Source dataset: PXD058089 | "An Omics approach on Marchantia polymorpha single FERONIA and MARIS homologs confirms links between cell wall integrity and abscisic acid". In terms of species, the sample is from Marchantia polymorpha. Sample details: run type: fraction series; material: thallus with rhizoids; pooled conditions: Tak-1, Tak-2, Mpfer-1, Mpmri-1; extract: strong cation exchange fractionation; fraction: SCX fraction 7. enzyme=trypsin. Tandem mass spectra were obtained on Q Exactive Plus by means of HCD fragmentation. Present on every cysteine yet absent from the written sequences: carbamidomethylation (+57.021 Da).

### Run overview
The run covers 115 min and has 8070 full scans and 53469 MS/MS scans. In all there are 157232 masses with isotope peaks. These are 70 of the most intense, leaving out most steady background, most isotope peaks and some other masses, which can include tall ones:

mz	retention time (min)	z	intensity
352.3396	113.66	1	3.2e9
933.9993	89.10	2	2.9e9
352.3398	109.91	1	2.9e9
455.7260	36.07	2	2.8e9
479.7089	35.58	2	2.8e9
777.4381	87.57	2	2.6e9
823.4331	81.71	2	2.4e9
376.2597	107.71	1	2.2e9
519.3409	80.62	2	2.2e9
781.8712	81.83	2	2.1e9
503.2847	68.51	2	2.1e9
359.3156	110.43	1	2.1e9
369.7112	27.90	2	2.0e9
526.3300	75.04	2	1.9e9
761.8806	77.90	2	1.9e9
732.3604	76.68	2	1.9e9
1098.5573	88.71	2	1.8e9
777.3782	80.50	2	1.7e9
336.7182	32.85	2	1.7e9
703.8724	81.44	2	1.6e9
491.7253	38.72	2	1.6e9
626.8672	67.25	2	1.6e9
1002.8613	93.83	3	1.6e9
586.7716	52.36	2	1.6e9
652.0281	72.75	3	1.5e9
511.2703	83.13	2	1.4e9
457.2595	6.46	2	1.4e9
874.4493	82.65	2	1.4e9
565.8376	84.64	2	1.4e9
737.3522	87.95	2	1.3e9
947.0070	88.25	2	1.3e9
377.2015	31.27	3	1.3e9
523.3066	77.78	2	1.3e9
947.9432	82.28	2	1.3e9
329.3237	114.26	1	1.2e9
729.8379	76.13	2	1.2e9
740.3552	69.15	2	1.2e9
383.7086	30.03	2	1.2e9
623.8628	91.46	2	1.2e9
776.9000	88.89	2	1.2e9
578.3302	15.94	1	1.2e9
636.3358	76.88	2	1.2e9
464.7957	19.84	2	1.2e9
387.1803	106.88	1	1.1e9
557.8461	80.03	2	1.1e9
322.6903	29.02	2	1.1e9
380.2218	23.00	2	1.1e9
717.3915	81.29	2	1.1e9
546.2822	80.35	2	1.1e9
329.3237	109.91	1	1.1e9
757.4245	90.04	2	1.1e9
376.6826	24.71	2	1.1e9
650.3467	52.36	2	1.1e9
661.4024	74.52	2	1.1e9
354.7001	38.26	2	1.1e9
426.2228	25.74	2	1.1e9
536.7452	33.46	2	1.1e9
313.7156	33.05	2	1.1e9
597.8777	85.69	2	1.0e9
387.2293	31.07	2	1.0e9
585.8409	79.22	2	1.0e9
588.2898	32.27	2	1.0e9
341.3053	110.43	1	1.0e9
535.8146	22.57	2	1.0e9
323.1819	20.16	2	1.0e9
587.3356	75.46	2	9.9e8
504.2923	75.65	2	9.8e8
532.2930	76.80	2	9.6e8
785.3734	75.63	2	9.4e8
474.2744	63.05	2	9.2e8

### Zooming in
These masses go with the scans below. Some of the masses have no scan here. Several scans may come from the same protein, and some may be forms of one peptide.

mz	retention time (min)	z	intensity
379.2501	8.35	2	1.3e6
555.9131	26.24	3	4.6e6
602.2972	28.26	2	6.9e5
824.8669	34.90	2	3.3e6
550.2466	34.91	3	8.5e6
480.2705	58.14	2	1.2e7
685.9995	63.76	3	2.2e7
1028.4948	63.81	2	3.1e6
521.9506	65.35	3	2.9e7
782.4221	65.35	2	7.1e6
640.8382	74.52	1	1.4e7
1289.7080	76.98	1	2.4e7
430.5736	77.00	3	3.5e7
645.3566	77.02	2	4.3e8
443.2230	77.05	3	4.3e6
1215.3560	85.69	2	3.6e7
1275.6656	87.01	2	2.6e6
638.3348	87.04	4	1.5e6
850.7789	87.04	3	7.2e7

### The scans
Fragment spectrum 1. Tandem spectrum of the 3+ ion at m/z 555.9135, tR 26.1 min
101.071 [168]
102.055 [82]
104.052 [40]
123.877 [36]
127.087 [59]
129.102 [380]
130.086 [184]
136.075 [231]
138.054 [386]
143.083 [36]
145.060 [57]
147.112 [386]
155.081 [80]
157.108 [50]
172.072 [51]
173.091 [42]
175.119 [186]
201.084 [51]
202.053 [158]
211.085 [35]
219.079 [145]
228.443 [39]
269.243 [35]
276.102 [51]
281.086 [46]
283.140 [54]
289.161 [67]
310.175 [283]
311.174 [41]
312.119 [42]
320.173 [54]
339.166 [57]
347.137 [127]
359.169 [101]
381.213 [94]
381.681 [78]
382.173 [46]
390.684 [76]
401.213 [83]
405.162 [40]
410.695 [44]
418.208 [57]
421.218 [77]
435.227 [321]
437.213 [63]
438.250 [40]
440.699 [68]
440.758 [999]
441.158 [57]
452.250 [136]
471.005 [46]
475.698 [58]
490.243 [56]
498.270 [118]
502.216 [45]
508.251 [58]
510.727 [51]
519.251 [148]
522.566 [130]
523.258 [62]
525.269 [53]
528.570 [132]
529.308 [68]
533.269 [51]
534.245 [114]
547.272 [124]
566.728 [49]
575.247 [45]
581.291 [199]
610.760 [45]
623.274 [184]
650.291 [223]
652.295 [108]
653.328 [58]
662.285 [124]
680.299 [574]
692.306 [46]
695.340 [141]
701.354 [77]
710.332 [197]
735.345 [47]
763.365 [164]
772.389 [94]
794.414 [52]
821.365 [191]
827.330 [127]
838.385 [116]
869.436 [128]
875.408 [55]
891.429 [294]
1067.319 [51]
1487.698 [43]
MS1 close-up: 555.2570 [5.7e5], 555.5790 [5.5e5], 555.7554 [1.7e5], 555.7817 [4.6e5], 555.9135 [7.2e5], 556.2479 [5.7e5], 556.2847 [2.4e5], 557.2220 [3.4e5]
Peptide call: RYTSN[+0.9840]GM[+15.9949]QEEAAYK picked at isotope +1, probability 90%
Ions assigned: 101.07 imm. Q, 102.06 imm. E, 104.05 imm. M, 129.10 y1-H2O, 130.09 y1-NH3, 136.08 imm. Y, 147.11 y1, 310.18 y2, 320.17 b2, 381.21 y3, 405.16 b7-H2O^2, 410.70 y7-H2O^2, 421.22 b3, 435.23 y4-NH3, 452.25 y4, 490.24 b4-H2O, 508.25 b4, 534.25 p-CH4SO^3, 581.29 y5, 623.27 b5, 662.29 b6-H2O, 680.30 b6, 710.33 y6, 821.37 y7-NH3, 827.33 b7, 838.39 y7

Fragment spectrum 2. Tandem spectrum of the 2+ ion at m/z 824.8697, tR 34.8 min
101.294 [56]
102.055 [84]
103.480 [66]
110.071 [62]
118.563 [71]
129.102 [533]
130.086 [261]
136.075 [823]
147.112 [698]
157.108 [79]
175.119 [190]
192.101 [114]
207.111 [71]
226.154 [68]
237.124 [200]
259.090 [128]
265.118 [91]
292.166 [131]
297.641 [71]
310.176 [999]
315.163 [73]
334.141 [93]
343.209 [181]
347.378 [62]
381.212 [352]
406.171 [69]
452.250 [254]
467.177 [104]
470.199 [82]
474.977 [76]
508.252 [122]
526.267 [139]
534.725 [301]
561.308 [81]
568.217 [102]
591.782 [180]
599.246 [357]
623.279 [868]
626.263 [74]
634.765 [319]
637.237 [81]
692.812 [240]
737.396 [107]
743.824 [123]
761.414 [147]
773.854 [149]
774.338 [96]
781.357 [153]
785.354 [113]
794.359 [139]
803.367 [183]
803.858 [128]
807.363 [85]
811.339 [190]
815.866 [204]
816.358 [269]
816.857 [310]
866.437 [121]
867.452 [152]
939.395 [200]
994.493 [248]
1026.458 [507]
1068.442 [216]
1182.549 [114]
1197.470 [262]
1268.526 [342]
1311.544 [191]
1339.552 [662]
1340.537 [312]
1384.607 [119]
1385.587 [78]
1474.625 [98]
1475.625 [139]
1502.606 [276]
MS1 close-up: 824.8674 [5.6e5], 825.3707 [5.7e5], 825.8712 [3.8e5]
Peptide call: RYTSN[+0.9840]GMQEEAAYK, probability 99%
Ions assigned: 102.06 imm. E, 129.10 y1-H2O, 130.09 y1-NH3, 136.08 imm. Y, 147.11 y1, 237.12 int. YT-CO, 259.09 int. EE, 265.12 int. YT, 292.17 y2-H2O, 310.18 y2, 381.21 y3, 406.17 b7^2, 452.25 y4, 467.18 int. YTSN[+0.9840], 470.20 b8^2, 508.25 b4, 534.73 b9^2, 599.25 b10^2, 623.28 b5, 634.77 b11^2, 811.34 b7, 815.87 p-H2O^2, 816.36 p-NH3^2, 816.86 p-NH3^2 isotope, 939.40 b8, 1026.46 y9, 1068.44 b9, 1197.47 b10, 1268.53 b11, 1311.54 y12-H2O, 1339.55 b12, 1474.63 y13-H2O, 1475.63 y13-H2O isotope, 1502.61 b13

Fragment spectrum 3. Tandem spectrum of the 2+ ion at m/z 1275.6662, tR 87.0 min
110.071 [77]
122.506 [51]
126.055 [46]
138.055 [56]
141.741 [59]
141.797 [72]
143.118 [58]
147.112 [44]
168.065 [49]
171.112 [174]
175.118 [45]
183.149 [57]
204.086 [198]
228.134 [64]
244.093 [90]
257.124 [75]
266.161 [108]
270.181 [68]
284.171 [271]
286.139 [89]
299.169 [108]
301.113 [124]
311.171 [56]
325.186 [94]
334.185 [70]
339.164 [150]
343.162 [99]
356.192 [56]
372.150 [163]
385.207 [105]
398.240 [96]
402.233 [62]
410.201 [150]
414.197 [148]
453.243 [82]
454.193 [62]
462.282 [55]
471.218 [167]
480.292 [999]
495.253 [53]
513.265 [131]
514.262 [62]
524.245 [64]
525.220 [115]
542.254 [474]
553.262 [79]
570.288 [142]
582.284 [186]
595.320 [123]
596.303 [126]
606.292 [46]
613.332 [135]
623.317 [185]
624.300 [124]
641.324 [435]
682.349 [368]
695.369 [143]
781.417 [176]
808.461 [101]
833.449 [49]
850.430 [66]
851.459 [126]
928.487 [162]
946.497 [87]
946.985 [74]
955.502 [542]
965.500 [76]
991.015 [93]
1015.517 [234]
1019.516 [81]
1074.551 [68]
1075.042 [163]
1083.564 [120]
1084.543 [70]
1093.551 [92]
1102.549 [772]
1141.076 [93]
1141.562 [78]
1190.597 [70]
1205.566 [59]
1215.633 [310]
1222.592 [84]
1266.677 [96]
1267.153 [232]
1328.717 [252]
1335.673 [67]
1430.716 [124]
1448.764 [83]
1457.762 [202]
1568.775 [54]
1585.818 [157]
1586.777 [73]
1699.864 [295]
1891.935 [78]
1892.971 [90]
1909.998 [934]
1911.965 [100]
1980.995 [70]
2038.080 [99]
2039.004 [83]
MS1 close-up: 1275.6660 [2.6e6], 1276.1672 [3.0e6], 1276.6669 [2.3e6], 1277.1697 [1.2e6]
Peptide call: VAVDQGAPINQELISSFVSDPVHK, probability 99%
Ions assigned: 110.07 imm. H, 143.12 a2, 147.11 y1, 171.11 b2, 228.13 int. IN, 244.09 int. DQ, 257.12 int. QGA, 266.16 y2-H2O, 270.18 b3, 284.17 y2, 286.14 int. AVD, 301.11 int. DQG, 325.19 int. PIN, 334.19 int. PVH, 343.16 int. VDQ, 356.19 int. INQ, 372.15 int. NQE, 385.21 b4, 414.20 int. AVDQ, 453.24 int. PINQ, 462.28 y4-H2O, 480.29 y4, 495.25 b5-H2O, 513.27 b5, 553.26 b6-NH3, 570.29 b6, 582.28 int. PINQE, 595.32 y5, 613.33 a7, 623.32 b7-H2O, 624.30 b7-NH3, 641.32 b7, 682.35 y6, 695.37 int. PINQEL, 781.42 y7, 833.45 b9-H2O, 850.43 y15^2, 851.46 b9, 928.49 y8, 946.50 y17-H2O^2, 946.99 y17-NH3^2, 955.50 y17^2, 965.50 b10, 991.02 y18^2, 1015.52 y9, 1074.55 y20-H2O^2, 1075.04 y20-NH3^2, 1083.56 y20^2, 1084.54 y10-H2O, 1093.55 b11, 1102.55 y10, 1141.08 y21^2, 1190.60 y22^2, 1205.57 b12-NH3, 1215.63 y11, 1222.59 b12, 1267.15 p-NH3^2, 1328.72 y12, 1448.76 b14, 1457.76 y13, 1585.82 y14, 1699.86 y15, 1892.97 y17-NH3, 1910.00 y17

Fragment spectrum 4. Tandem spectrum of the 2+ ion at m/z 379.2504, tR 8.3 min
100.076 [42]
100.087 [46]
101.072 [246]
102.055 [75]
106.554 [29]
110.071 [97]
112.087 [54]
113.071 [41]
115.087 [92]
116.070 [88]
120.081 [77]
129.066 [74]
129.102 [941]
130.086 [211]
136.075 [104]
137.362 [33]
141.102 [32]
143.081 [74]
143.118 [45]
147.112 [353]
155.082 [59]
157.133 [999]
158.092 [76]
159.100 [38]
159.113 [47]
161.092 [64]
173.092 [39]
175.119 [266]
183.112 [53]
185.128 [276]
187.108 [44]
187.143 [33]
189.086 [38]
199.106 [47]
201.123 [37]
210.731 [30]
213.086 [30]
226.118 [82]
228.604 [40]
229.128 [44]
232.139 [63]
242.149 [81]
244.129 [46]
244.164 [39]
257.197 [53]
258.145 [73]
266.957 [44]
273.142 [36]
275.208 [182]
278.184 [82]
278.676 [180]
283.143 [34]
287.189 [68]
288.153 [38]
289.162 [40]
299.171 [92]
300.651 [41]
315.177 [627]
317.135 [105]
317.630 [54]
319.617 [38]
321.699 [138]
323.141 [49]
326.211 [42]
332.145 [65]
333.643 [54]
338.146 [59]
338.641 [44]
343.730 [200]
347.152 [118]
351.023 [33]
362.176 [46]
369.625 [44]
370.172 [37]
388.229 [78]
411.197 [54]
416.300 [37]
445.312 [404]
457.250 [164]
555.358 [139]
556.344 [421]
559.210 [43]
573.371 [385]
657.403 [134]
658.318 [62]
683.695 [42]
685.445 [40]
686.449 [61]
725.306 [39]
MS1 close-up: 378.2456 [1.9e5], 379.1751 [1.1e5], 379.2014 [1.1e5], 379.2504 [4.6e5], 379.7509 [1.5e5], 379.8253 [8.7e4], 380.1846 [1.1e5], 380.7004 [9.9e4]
Peptide call: ALQGIKK, probability 95%
Ions assigned: 101.07 imm. Q, 129.10 y1-H2O, 130.09 y1-NH3, 147.11 y1, 157.13 a2, 185.13 b2, 257.20 y2-H2O, 275.21 y2, 278.68 y5-NH3^2, 287.19 y5^2, 299.17 int. LQG, 343.73 y6^2, 445.31 y4, 556.34 y5-NH3, 573.37 y5, 686.45 y6

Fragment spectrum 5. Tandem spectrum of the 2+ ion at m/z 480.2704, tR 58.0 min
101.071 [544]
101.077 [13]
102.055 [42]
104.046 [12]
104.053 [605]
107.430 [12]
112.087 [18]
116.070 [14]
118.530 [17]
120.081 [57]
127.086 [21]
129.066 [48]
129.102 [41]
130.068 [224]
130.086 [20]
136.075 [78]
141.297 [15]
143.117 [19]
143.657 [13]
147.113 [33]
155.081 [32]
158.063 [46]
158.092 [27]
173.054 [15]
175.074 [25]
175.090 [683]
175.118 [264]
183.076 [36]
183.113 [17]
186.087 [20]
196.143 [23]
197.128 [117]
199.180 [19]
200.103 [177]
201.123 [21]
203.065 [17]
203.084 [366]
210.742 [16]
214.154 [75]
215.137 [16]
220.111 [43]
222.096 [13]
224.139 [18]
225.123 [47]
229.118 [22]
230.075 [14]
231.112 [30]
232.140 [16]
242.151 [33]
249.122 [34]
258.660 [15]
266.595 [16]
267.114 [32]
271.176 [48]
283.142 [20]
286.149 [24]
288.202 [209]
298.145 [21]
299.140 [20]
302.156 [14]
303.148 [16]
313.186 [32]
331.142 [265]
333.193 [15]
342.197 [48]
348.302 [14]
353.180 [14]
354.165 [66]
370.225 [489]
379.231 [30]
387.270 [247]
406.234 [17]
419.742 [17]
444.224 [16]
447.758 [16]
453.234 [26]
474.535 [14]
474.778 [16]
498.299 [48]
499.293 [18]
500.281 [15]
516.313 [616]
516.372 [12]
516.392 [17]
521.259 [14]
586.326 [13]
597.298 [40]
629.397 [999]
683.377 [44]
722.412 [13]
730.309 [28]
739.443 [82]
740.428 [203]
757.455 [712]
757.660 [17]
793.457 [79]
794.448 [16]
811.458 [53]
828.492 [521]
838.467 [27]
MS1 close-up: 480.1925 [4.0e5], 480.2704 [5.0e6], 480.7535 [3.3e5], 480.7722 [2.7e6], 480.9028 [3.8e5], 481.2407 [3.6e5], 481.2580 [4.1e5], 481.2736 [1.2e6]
Peptide call: MAQIEVLR, probability 99%
Ions assigned: 101.07 imm. Q, 102.06 imm. E, 104.05 imm. M, 112.09 imm. R-NH3, 158.09 y1-NH3, 175.09 a2, 175.12 y1, 200.10 int. AQ, 201.12 int. EV-CO, 203.08 b2, 214.15 int. QI-CO, 229.12 int. EV, 242.15 int. QI, 258.66 y4^2, 271.18 y2-NH3, 288.20 y2, 303.15 a3, 313.19 int. AQI, 331.14 b3, 370.23 y6-H2O^2, 379.23 y6^2, 387.27 y3, 406.23 y7-NH3^2, 444.22 b4, 498.30 y4-H2O, 516.31 y4, 629.40 y5, 739.44 y6-H2O, 740.43 y6-NH3, 757.46 y6, 811.46 y7-NH3, 828.49 y7

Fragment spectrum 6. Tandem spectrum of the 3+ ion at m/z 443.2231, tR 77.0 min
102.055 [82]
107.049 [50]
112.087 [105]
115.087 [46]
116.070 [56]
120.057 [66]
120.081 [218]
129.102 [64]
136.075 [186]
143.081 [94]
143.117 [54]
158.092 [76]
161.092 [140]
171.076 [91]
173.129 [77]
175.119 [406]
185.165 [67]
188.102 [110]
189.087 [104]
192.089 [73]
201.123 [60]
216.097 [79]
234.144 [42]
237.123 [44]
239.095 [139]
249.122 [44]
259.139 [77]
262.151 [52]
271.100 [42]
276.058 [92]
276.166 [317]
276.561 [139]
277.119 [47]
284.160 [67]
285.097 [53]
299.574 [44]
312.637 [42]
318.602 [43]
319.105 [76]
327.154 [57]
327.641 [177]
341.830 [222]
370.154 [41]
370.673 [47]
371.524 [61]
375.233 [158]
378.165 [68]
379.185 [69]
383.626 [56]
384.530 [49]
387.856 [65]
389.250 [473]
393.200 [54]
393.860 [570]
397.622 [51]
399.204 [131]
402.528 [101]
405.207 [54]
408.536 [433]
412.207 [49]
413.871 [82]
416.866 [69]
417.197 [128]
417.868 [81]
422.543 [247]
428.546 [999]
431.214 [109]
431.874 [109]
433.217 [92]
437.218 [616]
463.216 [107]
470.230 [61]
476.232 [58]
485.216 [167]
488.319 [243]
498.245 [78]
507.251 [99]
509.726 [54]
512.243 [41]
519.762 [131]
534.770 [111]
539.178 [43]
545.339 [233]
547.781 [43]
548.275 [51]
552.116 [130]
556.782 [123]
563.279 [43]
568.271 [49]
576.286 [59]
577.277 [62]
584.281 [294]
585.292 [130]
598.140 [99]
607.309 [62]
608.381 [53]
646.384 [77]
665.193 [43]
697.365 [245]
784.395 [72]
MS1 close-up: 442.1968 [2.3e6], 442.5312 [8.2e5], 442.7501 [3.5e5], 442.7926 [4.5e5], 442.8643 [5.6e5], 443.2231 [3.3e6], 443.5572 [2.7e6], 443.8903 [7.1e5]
Peptide call: NTVESITGIISR plus a calcium ion in place of two protons (+37.947 Da), site not determined, probability 90%
Ions assigned: 112.09 imm. R-NH3, 158.09 y1-NH3, 175.12 y1, 188.10 a2, 216.10 b2, 262.15 y2, 371.52 y10^3, 375.23 y3, 405.21 y11^3, 437.22 p-H2O^3, 488.32 y4, 498.25 y9-H2O^2, 507.25 y9^2, 545.34 y5, 547.78 y10-H2O^2, 548.28 y10-NH3^2, 556.78 y10^2, 607.31 y11^2, 646.38 y6

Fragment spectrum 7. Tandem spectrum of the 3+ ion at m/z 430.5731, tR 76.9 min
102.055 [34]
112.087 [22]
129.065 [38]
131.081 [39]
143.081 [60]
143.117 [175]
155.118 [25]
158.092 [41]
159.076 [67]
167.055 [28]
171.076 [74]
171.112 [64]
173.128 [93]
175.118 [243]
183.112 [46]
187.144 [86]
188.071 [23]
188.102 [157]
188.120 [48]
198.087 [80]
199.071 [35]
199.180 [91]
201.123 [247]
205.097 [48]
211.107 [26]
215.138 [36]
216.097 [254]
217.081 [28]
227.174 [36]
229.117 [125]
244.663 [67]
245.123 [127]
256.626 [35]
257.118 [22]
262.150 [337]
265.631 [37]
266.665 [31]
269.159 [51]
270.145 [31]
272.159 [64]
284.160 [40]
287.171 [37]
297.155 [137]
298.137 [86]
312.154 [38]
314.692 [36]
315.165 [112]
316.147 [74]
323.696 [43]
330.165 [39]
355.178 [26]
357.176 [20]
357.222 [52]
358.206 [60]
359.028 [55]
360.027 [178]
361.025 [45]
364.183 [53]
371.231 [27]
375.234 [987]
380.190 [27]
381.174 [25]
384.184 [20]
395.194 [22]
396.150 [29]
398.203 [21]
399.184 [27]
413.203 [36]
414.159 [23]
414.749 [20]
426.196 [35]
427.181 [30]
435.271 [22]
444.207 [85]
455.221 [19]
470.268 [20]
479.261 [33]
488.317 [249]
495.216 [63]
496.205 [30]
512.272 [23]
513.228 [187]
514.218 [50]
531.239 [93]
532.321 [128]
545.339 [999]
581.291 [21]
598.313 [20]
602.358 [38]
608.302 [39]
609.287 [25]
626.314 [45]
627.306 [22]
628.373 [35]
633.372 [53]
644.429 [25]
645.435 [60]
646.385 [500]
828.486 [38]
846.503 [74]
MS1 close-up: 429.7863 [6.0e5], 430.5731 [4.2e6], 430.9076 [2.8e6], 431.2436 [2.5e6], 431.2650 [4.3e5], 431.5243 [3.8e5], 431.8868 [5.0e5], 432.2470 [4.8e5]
Against scan 6, the neutral mass is about 37.95 Da lighter. Recurring here: that scan's b2, y1, y2, y3, y4, y5 and y6.
Peptide call: NTVESITGIISR, probability 99%
Ions assigned: 102.06 imm. E, 112.09 imm. R-NH3, 131.08 int. TG-CO, 143.12 int. GI-CO, 158.09 y1-NH3, 159.08 int. TG, 171.11 int. GI, 173.13 int. TV-CO, 175.12 y1, 183.11 int. TV-H2O, 187.14 int. IT-CO, 188.10 a2, 188.12 y3^2, 198.09 b2-H2O, 199.07 b2-NH3, 199.18 int. II-CO, 201.12 int. TV, 211.11 int. VE-H2O, 215.14 int. IT, 216.10 b2, 217.08 int. ES, 227.17 int. II, 229.12 int. VE, 244.66 y4^2, 245.12 y2-NH3, 262.15 y2, 272.16 int. ITG, 287.17 a3, 297.16 b3-H2O, 298.14 b3-NH3, 312.15 int. TVE-H2O, 314.69 y6-H2O^2, 315.17 b3, 316.15 int. VES, 323.70 y6^2, 330.17 int. TVE, 357.22 y3-H2O, 358.21 y3-NH3, 371.23 y7-H2O^2, 375.23 y3, 414.75 y8-H2O^2, 426.20 b4-H2O, 427.18 b4-NH3, 444.21 b4, 488.32 y4, 513.23 b5-H2O, 514.22 b5-NH3, 531.24 b5, 545.34 y5, 626.31 b6-H2O, 628.37 y6-H2O, 646.39 y6, 828.49 y8-H2O, 846.50 y8

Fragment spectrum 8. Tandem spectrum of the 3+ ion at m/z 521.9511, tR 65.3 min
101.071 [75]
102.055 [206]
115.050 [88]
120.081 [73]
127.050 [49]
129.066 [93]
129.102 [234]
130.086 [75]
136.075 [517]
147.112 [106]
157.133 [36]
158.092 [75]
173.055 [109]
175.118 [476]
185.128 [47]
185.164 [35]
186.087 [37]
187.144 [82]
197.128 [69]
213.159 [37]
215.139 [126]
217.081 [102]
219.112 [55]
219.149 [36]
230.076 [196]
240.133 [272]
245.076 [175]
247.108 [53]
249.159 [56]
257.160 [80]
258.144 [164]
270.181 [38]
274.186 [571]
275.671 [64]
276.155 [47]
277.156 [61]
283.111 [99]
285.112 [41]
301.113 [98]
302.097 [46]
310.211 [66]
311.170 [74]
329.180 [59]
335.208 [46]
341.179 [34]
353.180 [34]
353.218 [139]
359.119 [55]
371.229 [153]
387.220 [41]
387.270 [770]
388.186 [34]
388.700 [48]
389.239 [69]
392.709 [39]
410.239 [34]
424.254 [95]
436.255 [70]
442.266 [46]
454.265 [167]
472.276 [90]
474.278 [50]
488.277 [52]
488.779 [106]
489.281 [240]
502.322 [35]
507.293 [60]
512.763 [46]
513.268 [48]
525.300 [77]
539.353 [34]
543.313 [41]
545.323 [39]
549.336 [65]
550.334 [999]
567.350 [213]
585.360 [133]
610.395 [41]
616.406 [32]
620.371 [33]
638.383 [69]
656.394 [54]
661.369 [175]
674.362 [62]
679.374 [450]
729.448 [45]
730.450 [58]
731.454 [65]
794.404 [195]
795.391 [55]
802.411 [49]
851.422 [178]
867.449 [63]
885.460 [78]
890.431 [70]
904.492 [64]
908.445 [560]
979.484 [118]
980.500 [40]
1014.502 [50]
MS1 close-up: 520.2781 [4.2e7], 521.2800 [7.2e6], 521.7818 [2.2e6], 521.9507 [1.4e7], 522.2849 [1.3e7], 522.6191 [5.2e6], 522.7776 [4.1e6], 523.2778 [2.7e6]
Peptide call: EKITLAGGDEYIVR, probability 99%
Ions assigned: 101.07 int. AG-CO, 102.06 a1, 115.05 int. GG, 129.07 int. AG, 136.08 imm. Y, 157.13 int. LA-CO, 158.09 y1-NH3, 173.06 int. GD, 175.12 y1, 185.13 int. LA, 185.16 int. IV-CO, 186.09 int. AGG, 187.14 int. IT-CO, 197.13 int. IT-H2O, 213.16 int. IV, 215.14 int. IT, 217.08 int. DE-CO, 230.08 int. GGD, 240.13 b2-H2O, 245.08 int. DE, 249.16 int. YI-CO, 257.16 y2-NH3, 258.14 b2, 274.19 y2, 275.67 y4^2, 277.16 int. YI, 301.11 int. AGGD, 302.10 int. GDE, 353.22 b3-H2O, 359.12 int. GGDE, 371.23 b3, 387.27 y3, 388.70 y6-H2O^2, 454.27 b4-H2O, 472.28 b4, 550.33 y4, 567.35 b5-H2O, 585.36 b5, 638.38 b6-H2O, 656.39 b6, 661.37 y5-H2O, 679.37 y5, 794.40 y6, 851.42 y7, 867.45 b9-H2O, 885.46 b9, 890.43 y8-H2O, 908.45 y8, 979.48 y9, 1014.50 b10

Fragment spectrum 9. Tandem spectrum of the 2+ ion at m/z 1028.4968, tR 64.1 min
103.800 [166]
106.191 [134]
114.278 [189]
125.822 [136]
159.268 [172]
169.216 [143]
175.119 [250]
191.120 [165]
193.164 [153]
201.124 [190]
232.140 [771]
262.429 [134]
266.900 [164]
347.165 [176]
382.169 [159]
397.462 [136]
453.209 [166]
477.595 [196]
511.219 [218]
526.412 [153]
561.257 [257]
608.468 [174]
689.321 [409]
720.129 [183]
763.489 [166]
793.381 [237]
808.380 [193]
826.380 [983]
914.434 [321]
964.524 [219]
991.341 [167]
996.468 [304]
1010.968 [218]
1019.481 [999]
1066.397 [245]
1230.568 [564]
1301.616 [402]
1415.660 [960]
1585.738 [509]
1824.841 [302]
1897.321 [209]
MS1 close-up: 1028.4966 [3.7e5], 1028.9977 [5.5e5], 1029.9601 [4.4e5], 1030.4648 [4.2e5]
Peptide call: EVNGAGINASFAVHQDVDGR, probability 99%
Ions assigned: 175.12 y1, 201.12 a2, 232.14 y2, 347.17 y3, 382.17 b4-H2O, 453.21 b5-H2O, 511.22 b6-NH3, 561.26 y5, 689.32 y6, 793.38 y15^2, 808.38 b9-H2O, 826.38 y7, 914.43 y18^2, 996.47 y9, 1019.48 p-H2O^2, 1230.57 y11, 1301.62 y12, 1415.66 y13, 1585.74 y15, 1824.84 b18

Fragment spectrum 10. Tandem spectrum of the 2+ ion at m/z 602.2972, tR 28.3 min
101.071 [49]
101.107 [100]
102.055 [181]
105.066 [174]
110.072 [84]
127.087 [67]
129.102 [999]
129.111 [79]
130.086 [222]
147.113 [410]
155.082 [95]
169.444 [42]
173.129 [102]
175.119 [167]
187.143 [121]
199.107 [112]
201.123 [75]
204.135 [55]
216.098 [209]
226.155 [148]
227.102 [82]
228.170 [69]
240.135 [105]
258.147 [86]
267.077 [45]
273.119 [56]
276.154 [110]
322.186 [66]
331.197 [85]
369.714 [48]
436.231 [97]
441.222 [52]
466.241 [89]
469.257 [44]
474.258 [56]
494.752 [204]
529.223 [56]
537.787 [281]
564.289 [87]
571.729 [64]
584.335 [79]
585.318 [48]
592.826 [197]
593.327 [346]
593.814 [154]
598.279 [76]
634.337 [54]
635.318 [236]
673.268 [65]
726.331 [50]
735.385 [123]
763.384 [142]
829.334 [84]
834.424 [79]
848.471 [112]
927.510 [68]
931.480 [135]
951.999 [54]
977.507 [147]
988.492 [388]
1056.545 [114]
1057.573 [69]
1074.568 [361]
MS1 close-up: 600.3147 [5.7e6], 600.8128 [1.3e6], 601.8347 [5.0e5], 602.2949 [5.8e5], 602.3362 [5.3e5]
Peptide call: SQGPAQAQNFR, probability 99%
Ions assigned: 101.07 imm. Q, 175.12 y1, 216.10 b2, 273.12 b3, 322.19 y2, 436.23 y3, 466.24 y8^2, 494.75 y9^2, 564.29 y4, 635.32 y5, 763.38 y6, 834.42 y7, 931.48 y8, 988.49 y9

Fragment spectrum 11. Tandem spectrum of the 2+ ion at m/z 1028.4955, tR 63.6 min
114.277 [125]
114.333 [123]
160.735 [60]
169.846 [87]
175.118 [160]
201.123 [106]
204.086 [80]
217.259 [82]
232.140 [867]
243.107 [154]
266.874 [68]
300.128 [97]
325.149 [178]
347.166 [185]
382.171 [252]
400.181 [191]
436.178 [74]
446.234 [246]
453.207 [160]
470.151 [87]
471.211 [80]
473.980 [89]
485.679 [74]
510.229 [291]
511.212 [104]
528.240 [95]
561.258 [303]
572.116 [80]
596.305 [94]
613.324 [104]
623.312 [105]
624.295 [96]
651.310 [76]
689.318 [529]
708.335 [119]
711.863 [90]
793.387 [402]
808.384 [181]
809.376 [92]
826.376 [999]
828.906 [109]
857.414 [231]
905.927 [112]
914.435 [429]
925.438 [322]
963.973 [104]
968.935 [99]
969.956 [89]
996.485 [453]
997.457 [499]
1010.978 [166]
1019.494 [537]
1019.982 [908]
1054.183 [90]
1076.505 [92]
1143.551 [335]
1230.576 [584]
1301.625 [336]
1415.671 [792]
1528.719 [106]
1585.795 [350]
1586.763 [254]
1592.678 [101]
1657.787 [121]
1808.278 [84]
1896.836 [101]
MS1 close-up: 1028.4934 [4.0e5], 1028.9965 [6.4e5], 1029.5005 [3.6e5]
Same precursor as scan 9. Shared peaks include that scan's y6, y7, y9, y11, y12, y13, y15^2 and y18^2.
Peptide call: EVNGAGINASFAVHQDVDGR, probability 99%
Ions assigned: 175.12 y1, 201.12 a2, 232.14 y2, 243.11 int. NGA, 300.13 int. NGAG, 325.15 b3-H2O, 347.17 y3, 382.17 b4-H2O, 400.18 b4, 446.23 y4, 453.21 b5-H2O, 471.21 b5, 510.23 b6-H2O, 511.21 b6-NH3, 528.24 b6, 561.26 y5, 623.31 b7-H2O, 624.30 b7-NH3, 651.31 y12^2, 689.32 y6, 708.34 y13^2, 793.39 y15^2, 808.38 b9-H2O, 809.38 b9-NH3, 826.38 y7, 828.91 y16^2, 857.41 y17^2, 905.93 y18-NH3^2, 914.44 y18^2, 925.44 y8, 963.97 y19^2, 996.49 y9, 1019.49 p-H2O^2, 1019.98 p-NH3^2, 1143.55 y10, 1230.58 y11, 1301.63 y12, 1415.67 y13

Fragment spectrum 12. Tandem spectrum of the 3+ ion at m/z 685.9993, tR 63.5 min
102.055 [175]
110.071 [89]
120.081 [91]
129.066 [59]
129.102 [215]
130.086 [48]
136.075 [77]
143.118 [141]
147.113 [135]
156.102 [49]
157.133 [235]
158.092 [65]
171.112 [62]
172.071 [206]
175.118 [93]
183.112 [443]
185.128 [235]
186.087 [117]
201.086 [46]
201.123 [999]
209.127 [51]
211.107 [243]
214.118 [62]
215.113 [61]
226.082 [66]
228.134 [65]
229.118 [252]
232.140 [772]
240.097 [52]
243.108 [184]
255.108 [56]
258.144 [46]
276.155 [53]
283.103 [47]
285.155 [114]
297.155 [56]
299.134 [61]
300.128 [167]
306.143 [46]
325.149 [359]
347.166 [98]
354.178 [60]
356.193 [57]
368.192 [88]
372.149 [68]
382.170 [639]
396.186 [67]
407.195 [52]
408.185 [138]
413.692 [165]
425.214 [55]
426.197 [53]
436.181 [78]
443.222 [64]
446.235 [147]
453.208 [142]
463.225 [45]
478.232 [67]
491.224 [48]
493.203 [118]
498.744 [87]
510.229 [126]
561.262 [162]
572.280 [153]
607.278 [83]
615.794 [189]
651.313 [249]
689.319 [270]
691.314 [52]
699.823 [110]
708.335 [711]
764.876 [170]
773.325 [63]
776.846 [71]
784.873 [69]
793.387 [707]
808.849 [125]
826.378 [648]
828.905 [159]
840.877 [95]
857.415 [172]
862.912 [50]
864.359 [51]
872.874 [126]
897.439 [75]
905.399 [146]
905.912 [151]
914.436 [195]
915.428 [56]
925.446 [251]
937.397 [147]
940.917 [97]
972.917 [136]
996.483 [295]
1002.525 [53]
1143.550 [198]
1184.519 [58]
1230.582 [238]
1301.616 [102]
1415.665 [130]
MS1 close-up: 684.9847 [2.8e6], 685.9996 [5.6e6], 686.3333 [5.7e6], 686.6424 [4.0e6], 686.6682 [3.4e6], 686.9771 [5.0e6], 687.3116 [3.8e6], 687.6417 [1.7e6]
The same neutral mass as scan 11, at another charge and at about the same time. Recurring here: that scan's y12, y12^2, y13, y13^2, y15^2, y16^2, y17^2 and y18^2.
Peptide call: EVNGAGINASFAVHQDVDGR, probability 99%
Ions assigned: 102.06 a1, 110.07 imm. H, 120.08 imm. F, 129.07 int. GA, 143.12 int. GI-CO, 158.09 y1-NH3, 171.11 int. GI, 172.07 int. NG, 175.12 y1, 186.09 int. NA, 201.12 a2, 211.11 b2-H2O, 214.12 int. VN, 215.11 y2-NH3, 228.13 int. IN, 229.12 b2, 232.14 y2, 243.11 int. NGA, 285.16 int. GIN, 300.13 int. NGAG, 306.14 int. ASF, 325.15 b3-H2O, 347.17 y3, 356.19 int. AGIN, 382.17 b4-H2O, 413.69 y7^2, 446.24 y4, 453.21 b5-H2O, 463.23 y8^2, 498.74 y9^2, 510.23 b6-H2O, 561.26 y5, 572.28 y10^2, 607.28 y11-NH3^2, 615.79 y11^2, 651.31 y12^2, 689.32 y6, 699.82 y13-NH3^2, 708.34 y13^2, 764.88 y14^2, 784.87 y15-NH3^2, 793.39 y15^2, 826.38 y7, 828.91 y16^2, 857.42 y17^2, 914.44 y18^2, 925.45 y8, 996.48 y9, 1143.55 y10, 1230.58 y11, 1301.62 y12, 1415.67 y13

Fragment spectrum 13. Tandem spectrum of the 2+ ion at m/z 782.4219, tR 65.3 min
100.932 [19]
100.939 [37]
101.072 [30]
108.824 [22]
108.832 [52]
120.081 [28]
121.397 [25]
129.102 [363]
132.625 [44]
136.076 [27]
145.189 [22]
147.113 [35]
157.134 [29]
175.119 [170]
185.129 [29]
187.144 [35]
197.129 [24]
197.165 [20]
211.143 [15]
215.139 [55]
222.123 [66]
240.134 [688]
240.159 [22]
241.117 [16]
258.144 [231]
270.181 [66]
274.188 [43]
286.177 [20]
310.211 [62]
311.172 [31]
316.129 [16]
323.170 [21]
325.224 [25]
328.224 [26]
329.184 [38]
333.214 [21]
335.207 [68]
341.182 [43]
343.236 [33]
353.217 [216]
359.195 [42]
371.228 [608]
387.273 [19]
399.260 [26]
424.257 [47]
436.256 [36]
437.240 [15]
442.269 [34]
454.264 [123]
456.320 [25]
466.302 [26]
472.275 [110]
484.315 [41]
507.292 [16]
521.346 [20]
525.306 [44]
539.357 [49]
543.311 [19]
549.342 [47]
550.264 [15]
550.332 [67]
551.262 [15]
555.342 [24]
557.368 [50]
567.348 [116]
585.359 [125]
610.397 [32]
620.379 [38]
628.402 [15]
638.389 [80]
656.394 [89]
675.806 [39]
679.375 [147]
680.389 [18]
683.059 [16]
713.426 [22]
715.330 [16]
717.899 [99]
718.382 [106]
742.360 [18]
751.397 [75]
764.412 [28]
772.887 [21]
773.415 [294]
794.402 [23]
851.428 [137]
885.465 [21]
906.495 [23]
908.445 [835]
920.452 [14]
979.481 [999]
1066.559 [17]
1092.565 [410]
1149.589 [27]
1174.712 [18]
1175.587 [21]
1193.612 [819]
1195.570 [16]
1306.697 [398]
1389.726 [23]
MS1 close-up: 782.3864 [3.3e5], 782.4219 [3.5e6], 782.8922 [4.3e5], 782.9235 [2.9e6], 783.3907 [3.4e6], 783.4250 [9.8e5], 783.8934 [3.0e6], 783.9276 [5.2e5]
Same neutral mass as scan 8, in a different charge state and at about the same time. The peaks in common include scan 8's y2, y3, y4, y5, y6, y7, y8 and y9.
Peptide call: EKITLAGGDEYIVR, probability 99%
Ions assigned: 136.08 imm. Y, 157.13 int. LA-CO, 175.12 y1, 185.13 int. LA, 187.14 int. IT-CO, 197.13 int. IT-H2O, 215.14 int. IT, 240.13 b2-H2O, 241.12 b2-NH3, 258.14 b2, 274.19 y2, 286.18 int. TLA, 310.21 int. ITL-H2O, 328.22 int. ITL, 343.24 a3, 353.22 b3-H2O, 371.23 b3, 387.27 y3, 399.26 int. ITLA, 454.26 b4-H2O, 456.32 int. KITL, 472.28 b4, 550.33 y4, 557.37 a5, 567.35 b5-H2O, 585.36 b5, 628.40 a6, 638.39 b6-H2O, 656.39 b6, 679.38 y5, 717.90 y13^2, 773.42 p-H2O^2, 794.40 y6, 851.43 y7, 885.47 b9, 908.45 y8, 979.48 y9, 1092.57 y10, 1193.61 y11, 1306.70 y12, 1389.73 b13

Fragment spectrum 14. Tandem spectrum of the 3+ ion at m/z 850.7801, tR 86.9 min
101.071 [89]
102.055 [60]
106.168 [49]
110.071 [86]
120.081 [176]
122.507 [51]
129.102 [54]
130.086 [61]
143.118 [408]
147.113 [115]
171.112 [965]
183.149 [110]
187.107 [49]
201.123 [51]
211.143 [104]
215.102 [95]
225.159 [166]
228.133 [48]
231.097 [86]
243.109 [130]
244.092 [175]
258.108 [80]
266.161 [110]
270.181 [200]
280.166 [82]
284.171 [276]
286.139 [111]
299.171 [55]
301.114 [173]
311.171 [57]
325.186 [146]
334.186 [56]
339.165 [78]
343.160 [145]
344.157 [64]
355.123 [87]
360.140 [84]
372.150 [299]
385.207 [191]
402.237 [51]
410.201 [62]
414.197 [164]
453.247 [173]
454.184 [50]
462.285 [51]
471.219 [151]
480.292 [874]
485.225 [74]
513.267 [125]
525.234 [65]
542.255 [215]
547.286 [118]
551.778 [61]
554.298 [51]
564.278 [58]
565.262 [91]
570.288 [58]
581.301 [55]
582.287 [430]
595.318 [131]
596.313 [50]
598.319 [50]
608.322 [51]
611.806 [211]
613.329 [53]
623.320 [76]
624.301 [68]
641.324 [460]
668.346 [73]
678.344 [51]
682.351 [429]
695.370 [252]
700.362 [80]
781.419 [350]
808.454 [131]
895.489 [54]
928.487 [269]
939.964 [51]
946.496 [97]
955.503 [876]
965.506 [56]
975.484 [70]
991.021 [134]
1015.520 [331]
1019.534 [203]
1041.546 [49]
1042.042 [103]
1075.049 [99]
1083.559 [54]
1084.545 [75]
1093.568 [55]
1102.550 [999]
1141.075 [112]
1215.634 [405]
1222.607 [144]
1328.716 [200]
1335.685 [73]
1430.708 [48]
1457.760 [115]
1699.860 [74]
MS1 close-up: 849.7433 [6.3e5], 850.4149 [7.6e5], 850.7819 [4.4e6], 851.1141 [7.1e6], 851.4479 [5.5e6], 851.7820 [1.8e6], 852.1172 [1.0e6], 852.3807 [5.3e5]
The same neutral mass as scan 3, in a different charge state and at about the same time. The peaks in common include that scan's y11, y12, y13, y15, y17^2, y18^2, y20^2 and y21^2.
Peptide call: VAVDQGAPINQELISSFVSDPVHK, probability 99%
Ions assigned: 101.07 imm. Q, 102.06 imm. E, 110.07 imm. H, 120.08 imm. F, 129.10 y1-H2O, 130.09 y1-NH3, 143.12 a2, 147.11 y1, 171.11 b2, 183.15 int. PI-CO, 187.11 int. VS, 201.12 int. IS, 211.14 int. PI, 215.10 int. VD, 228.13 int. IN, 243.11 int. NQ, 244.09 int. DQ, 258.11 int. QE, 266.16 y2-H2O, 270.18 b3, 284.17 y2, 286.14 int. AVD, 301.11 int. DQG, 325.19 int. PIN, 334.19 int. PVH, 343.16 int. VDQ, 372.15 int. NQE, 385.21 b4, 414.20 int. AVDQ, 453.25 int. PINQ, 462.29 y4-H2O, 480.29 y4, 513.27 b5, 551.78 y10^2, 570.29 b6, 582.29 int. PINQE, 595.32 y5, 608.32 y11^2, 613.33 a7, 624.30 b7-NH3, 641.32 b7, 682.35 y6, 695.37 int. PINQEL, 781.42 y7, 928.49 y8, 946.50 y17-H2O^2, 955.50 y17^2, 965.51 b10, 991.02 y18^2, 1015.52 y9, 1019.53 y19^2, 1075.05 y20-NH3^2, 1083.56 y20^2, 1084.55 y10-H2O, 1093.57 b11, 1102.55 y10, 1141.08 y21^2, 1215.63 y11, 1222.61 b12, 1328.72 y12, 1335.69 b13, 1457.76 y13, 1699.86 y15

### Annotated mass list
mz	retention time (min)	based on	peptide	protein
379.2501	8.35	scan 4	ALQGIKK	Ketol-acid reductoisomerase, chloroplastic (A0AAF6APK1)
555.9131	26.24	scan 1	RYTSN[+0.9840]GM[+15.9949]QEEAAYK picked at isotope +1	Ketol-acid reductoisomerase, chloroplastic (A0AAF6APK1)
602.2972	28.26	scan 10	SQGPAQAQNFR	Ketol-acid reductoisomerase, chloroplastic (A0AAF6APK1)
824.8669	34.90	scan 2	RYTSN[+0.9840]GMQEEAAYK	Ketol-acid reductoisomerase, chloroplastic (A0AAF6APK1)
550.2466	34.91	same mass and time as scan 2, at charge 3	RYTSN[+0.9840]GMQEEAAYK	Ketol-acid reductoisomerase, chloroplastic (A0AAF6APK1)
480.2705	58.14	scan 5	MAQIEVLR	Ketol-acid reductoisomerase, chloroplastic (A0AAF6APK1)
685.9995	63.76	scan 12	EVNGAGINASFAVHQDVDGR	Ketol-acid reductoisomerase, chloroplastic (A0AAF6APK1)
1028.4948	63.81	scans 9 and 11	EVNGAGINASFAVHQDVDGR	Ketol-acid reductoisomerase, chloroplastic (A0AAF6APK1)
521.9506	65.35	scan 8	EKITLAGGDEYIVR	Ketol-acid reductoisomerase, chloroplastic (A0AAF6APK1)
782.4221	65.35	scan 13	EKITLAGGDEYIVR	Ketol-acid reductoisomerase, chloroplastic (A0AAF6APK1)
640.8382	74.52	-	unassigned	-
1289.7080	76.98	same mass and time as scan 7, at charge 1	NTVESITGIISR	Ketol-acid reductoisomerase, chloroplastic (A0AAF6APK1)
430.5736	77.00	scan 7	NTVESITGIISR	Ketol-acid reductoisomerase, chloroplastic (A0AAF6APK1)
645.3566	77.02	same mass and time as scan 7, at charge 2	NTVESITGIISR	Ketol-acid reductoisomerase, chloroplastic (A0AAF6APK1)
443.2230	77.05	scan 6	NTVESITGIISR and a calcium ion in place of two protons (+37.947 Da), position not fixed by the fragments	Ketol-acid reductoisomerase, chloroplastic (A0AAF6APK1)
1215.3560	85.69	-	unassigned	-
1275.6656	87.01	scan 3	VAVDQGAPINQELISSFVSDPVHK	Ketol-acid reductoisomerase, chloroplastic (A0AAF6APK1)
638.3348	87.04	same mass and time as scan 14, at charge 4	VAVDQGAPINQELISSFVSDPVHK	Ketol-acid reductoisomerase, chloroplastic (A0AAF6APK1)
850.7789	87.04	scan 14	VAVDQGAPINQELISSFVSDPVHK	Ketol-acid reductoisomerase, chloroplastic (A0AAF6APK1)

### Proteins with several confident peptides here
- Scans 1, 2, 3, 4, 5, 6, 7, 8, 9, 10, 11, 12, 13 and 14: 8 peptides of Ketol-acid reductoisomerase, chloroplastic (Mp_1g12950, A0AAF6APK1). These scans cover residues 97-110, 122-128, 136-146, 268-287, 338-363, 474-481 and 543-566 of its 595 residues.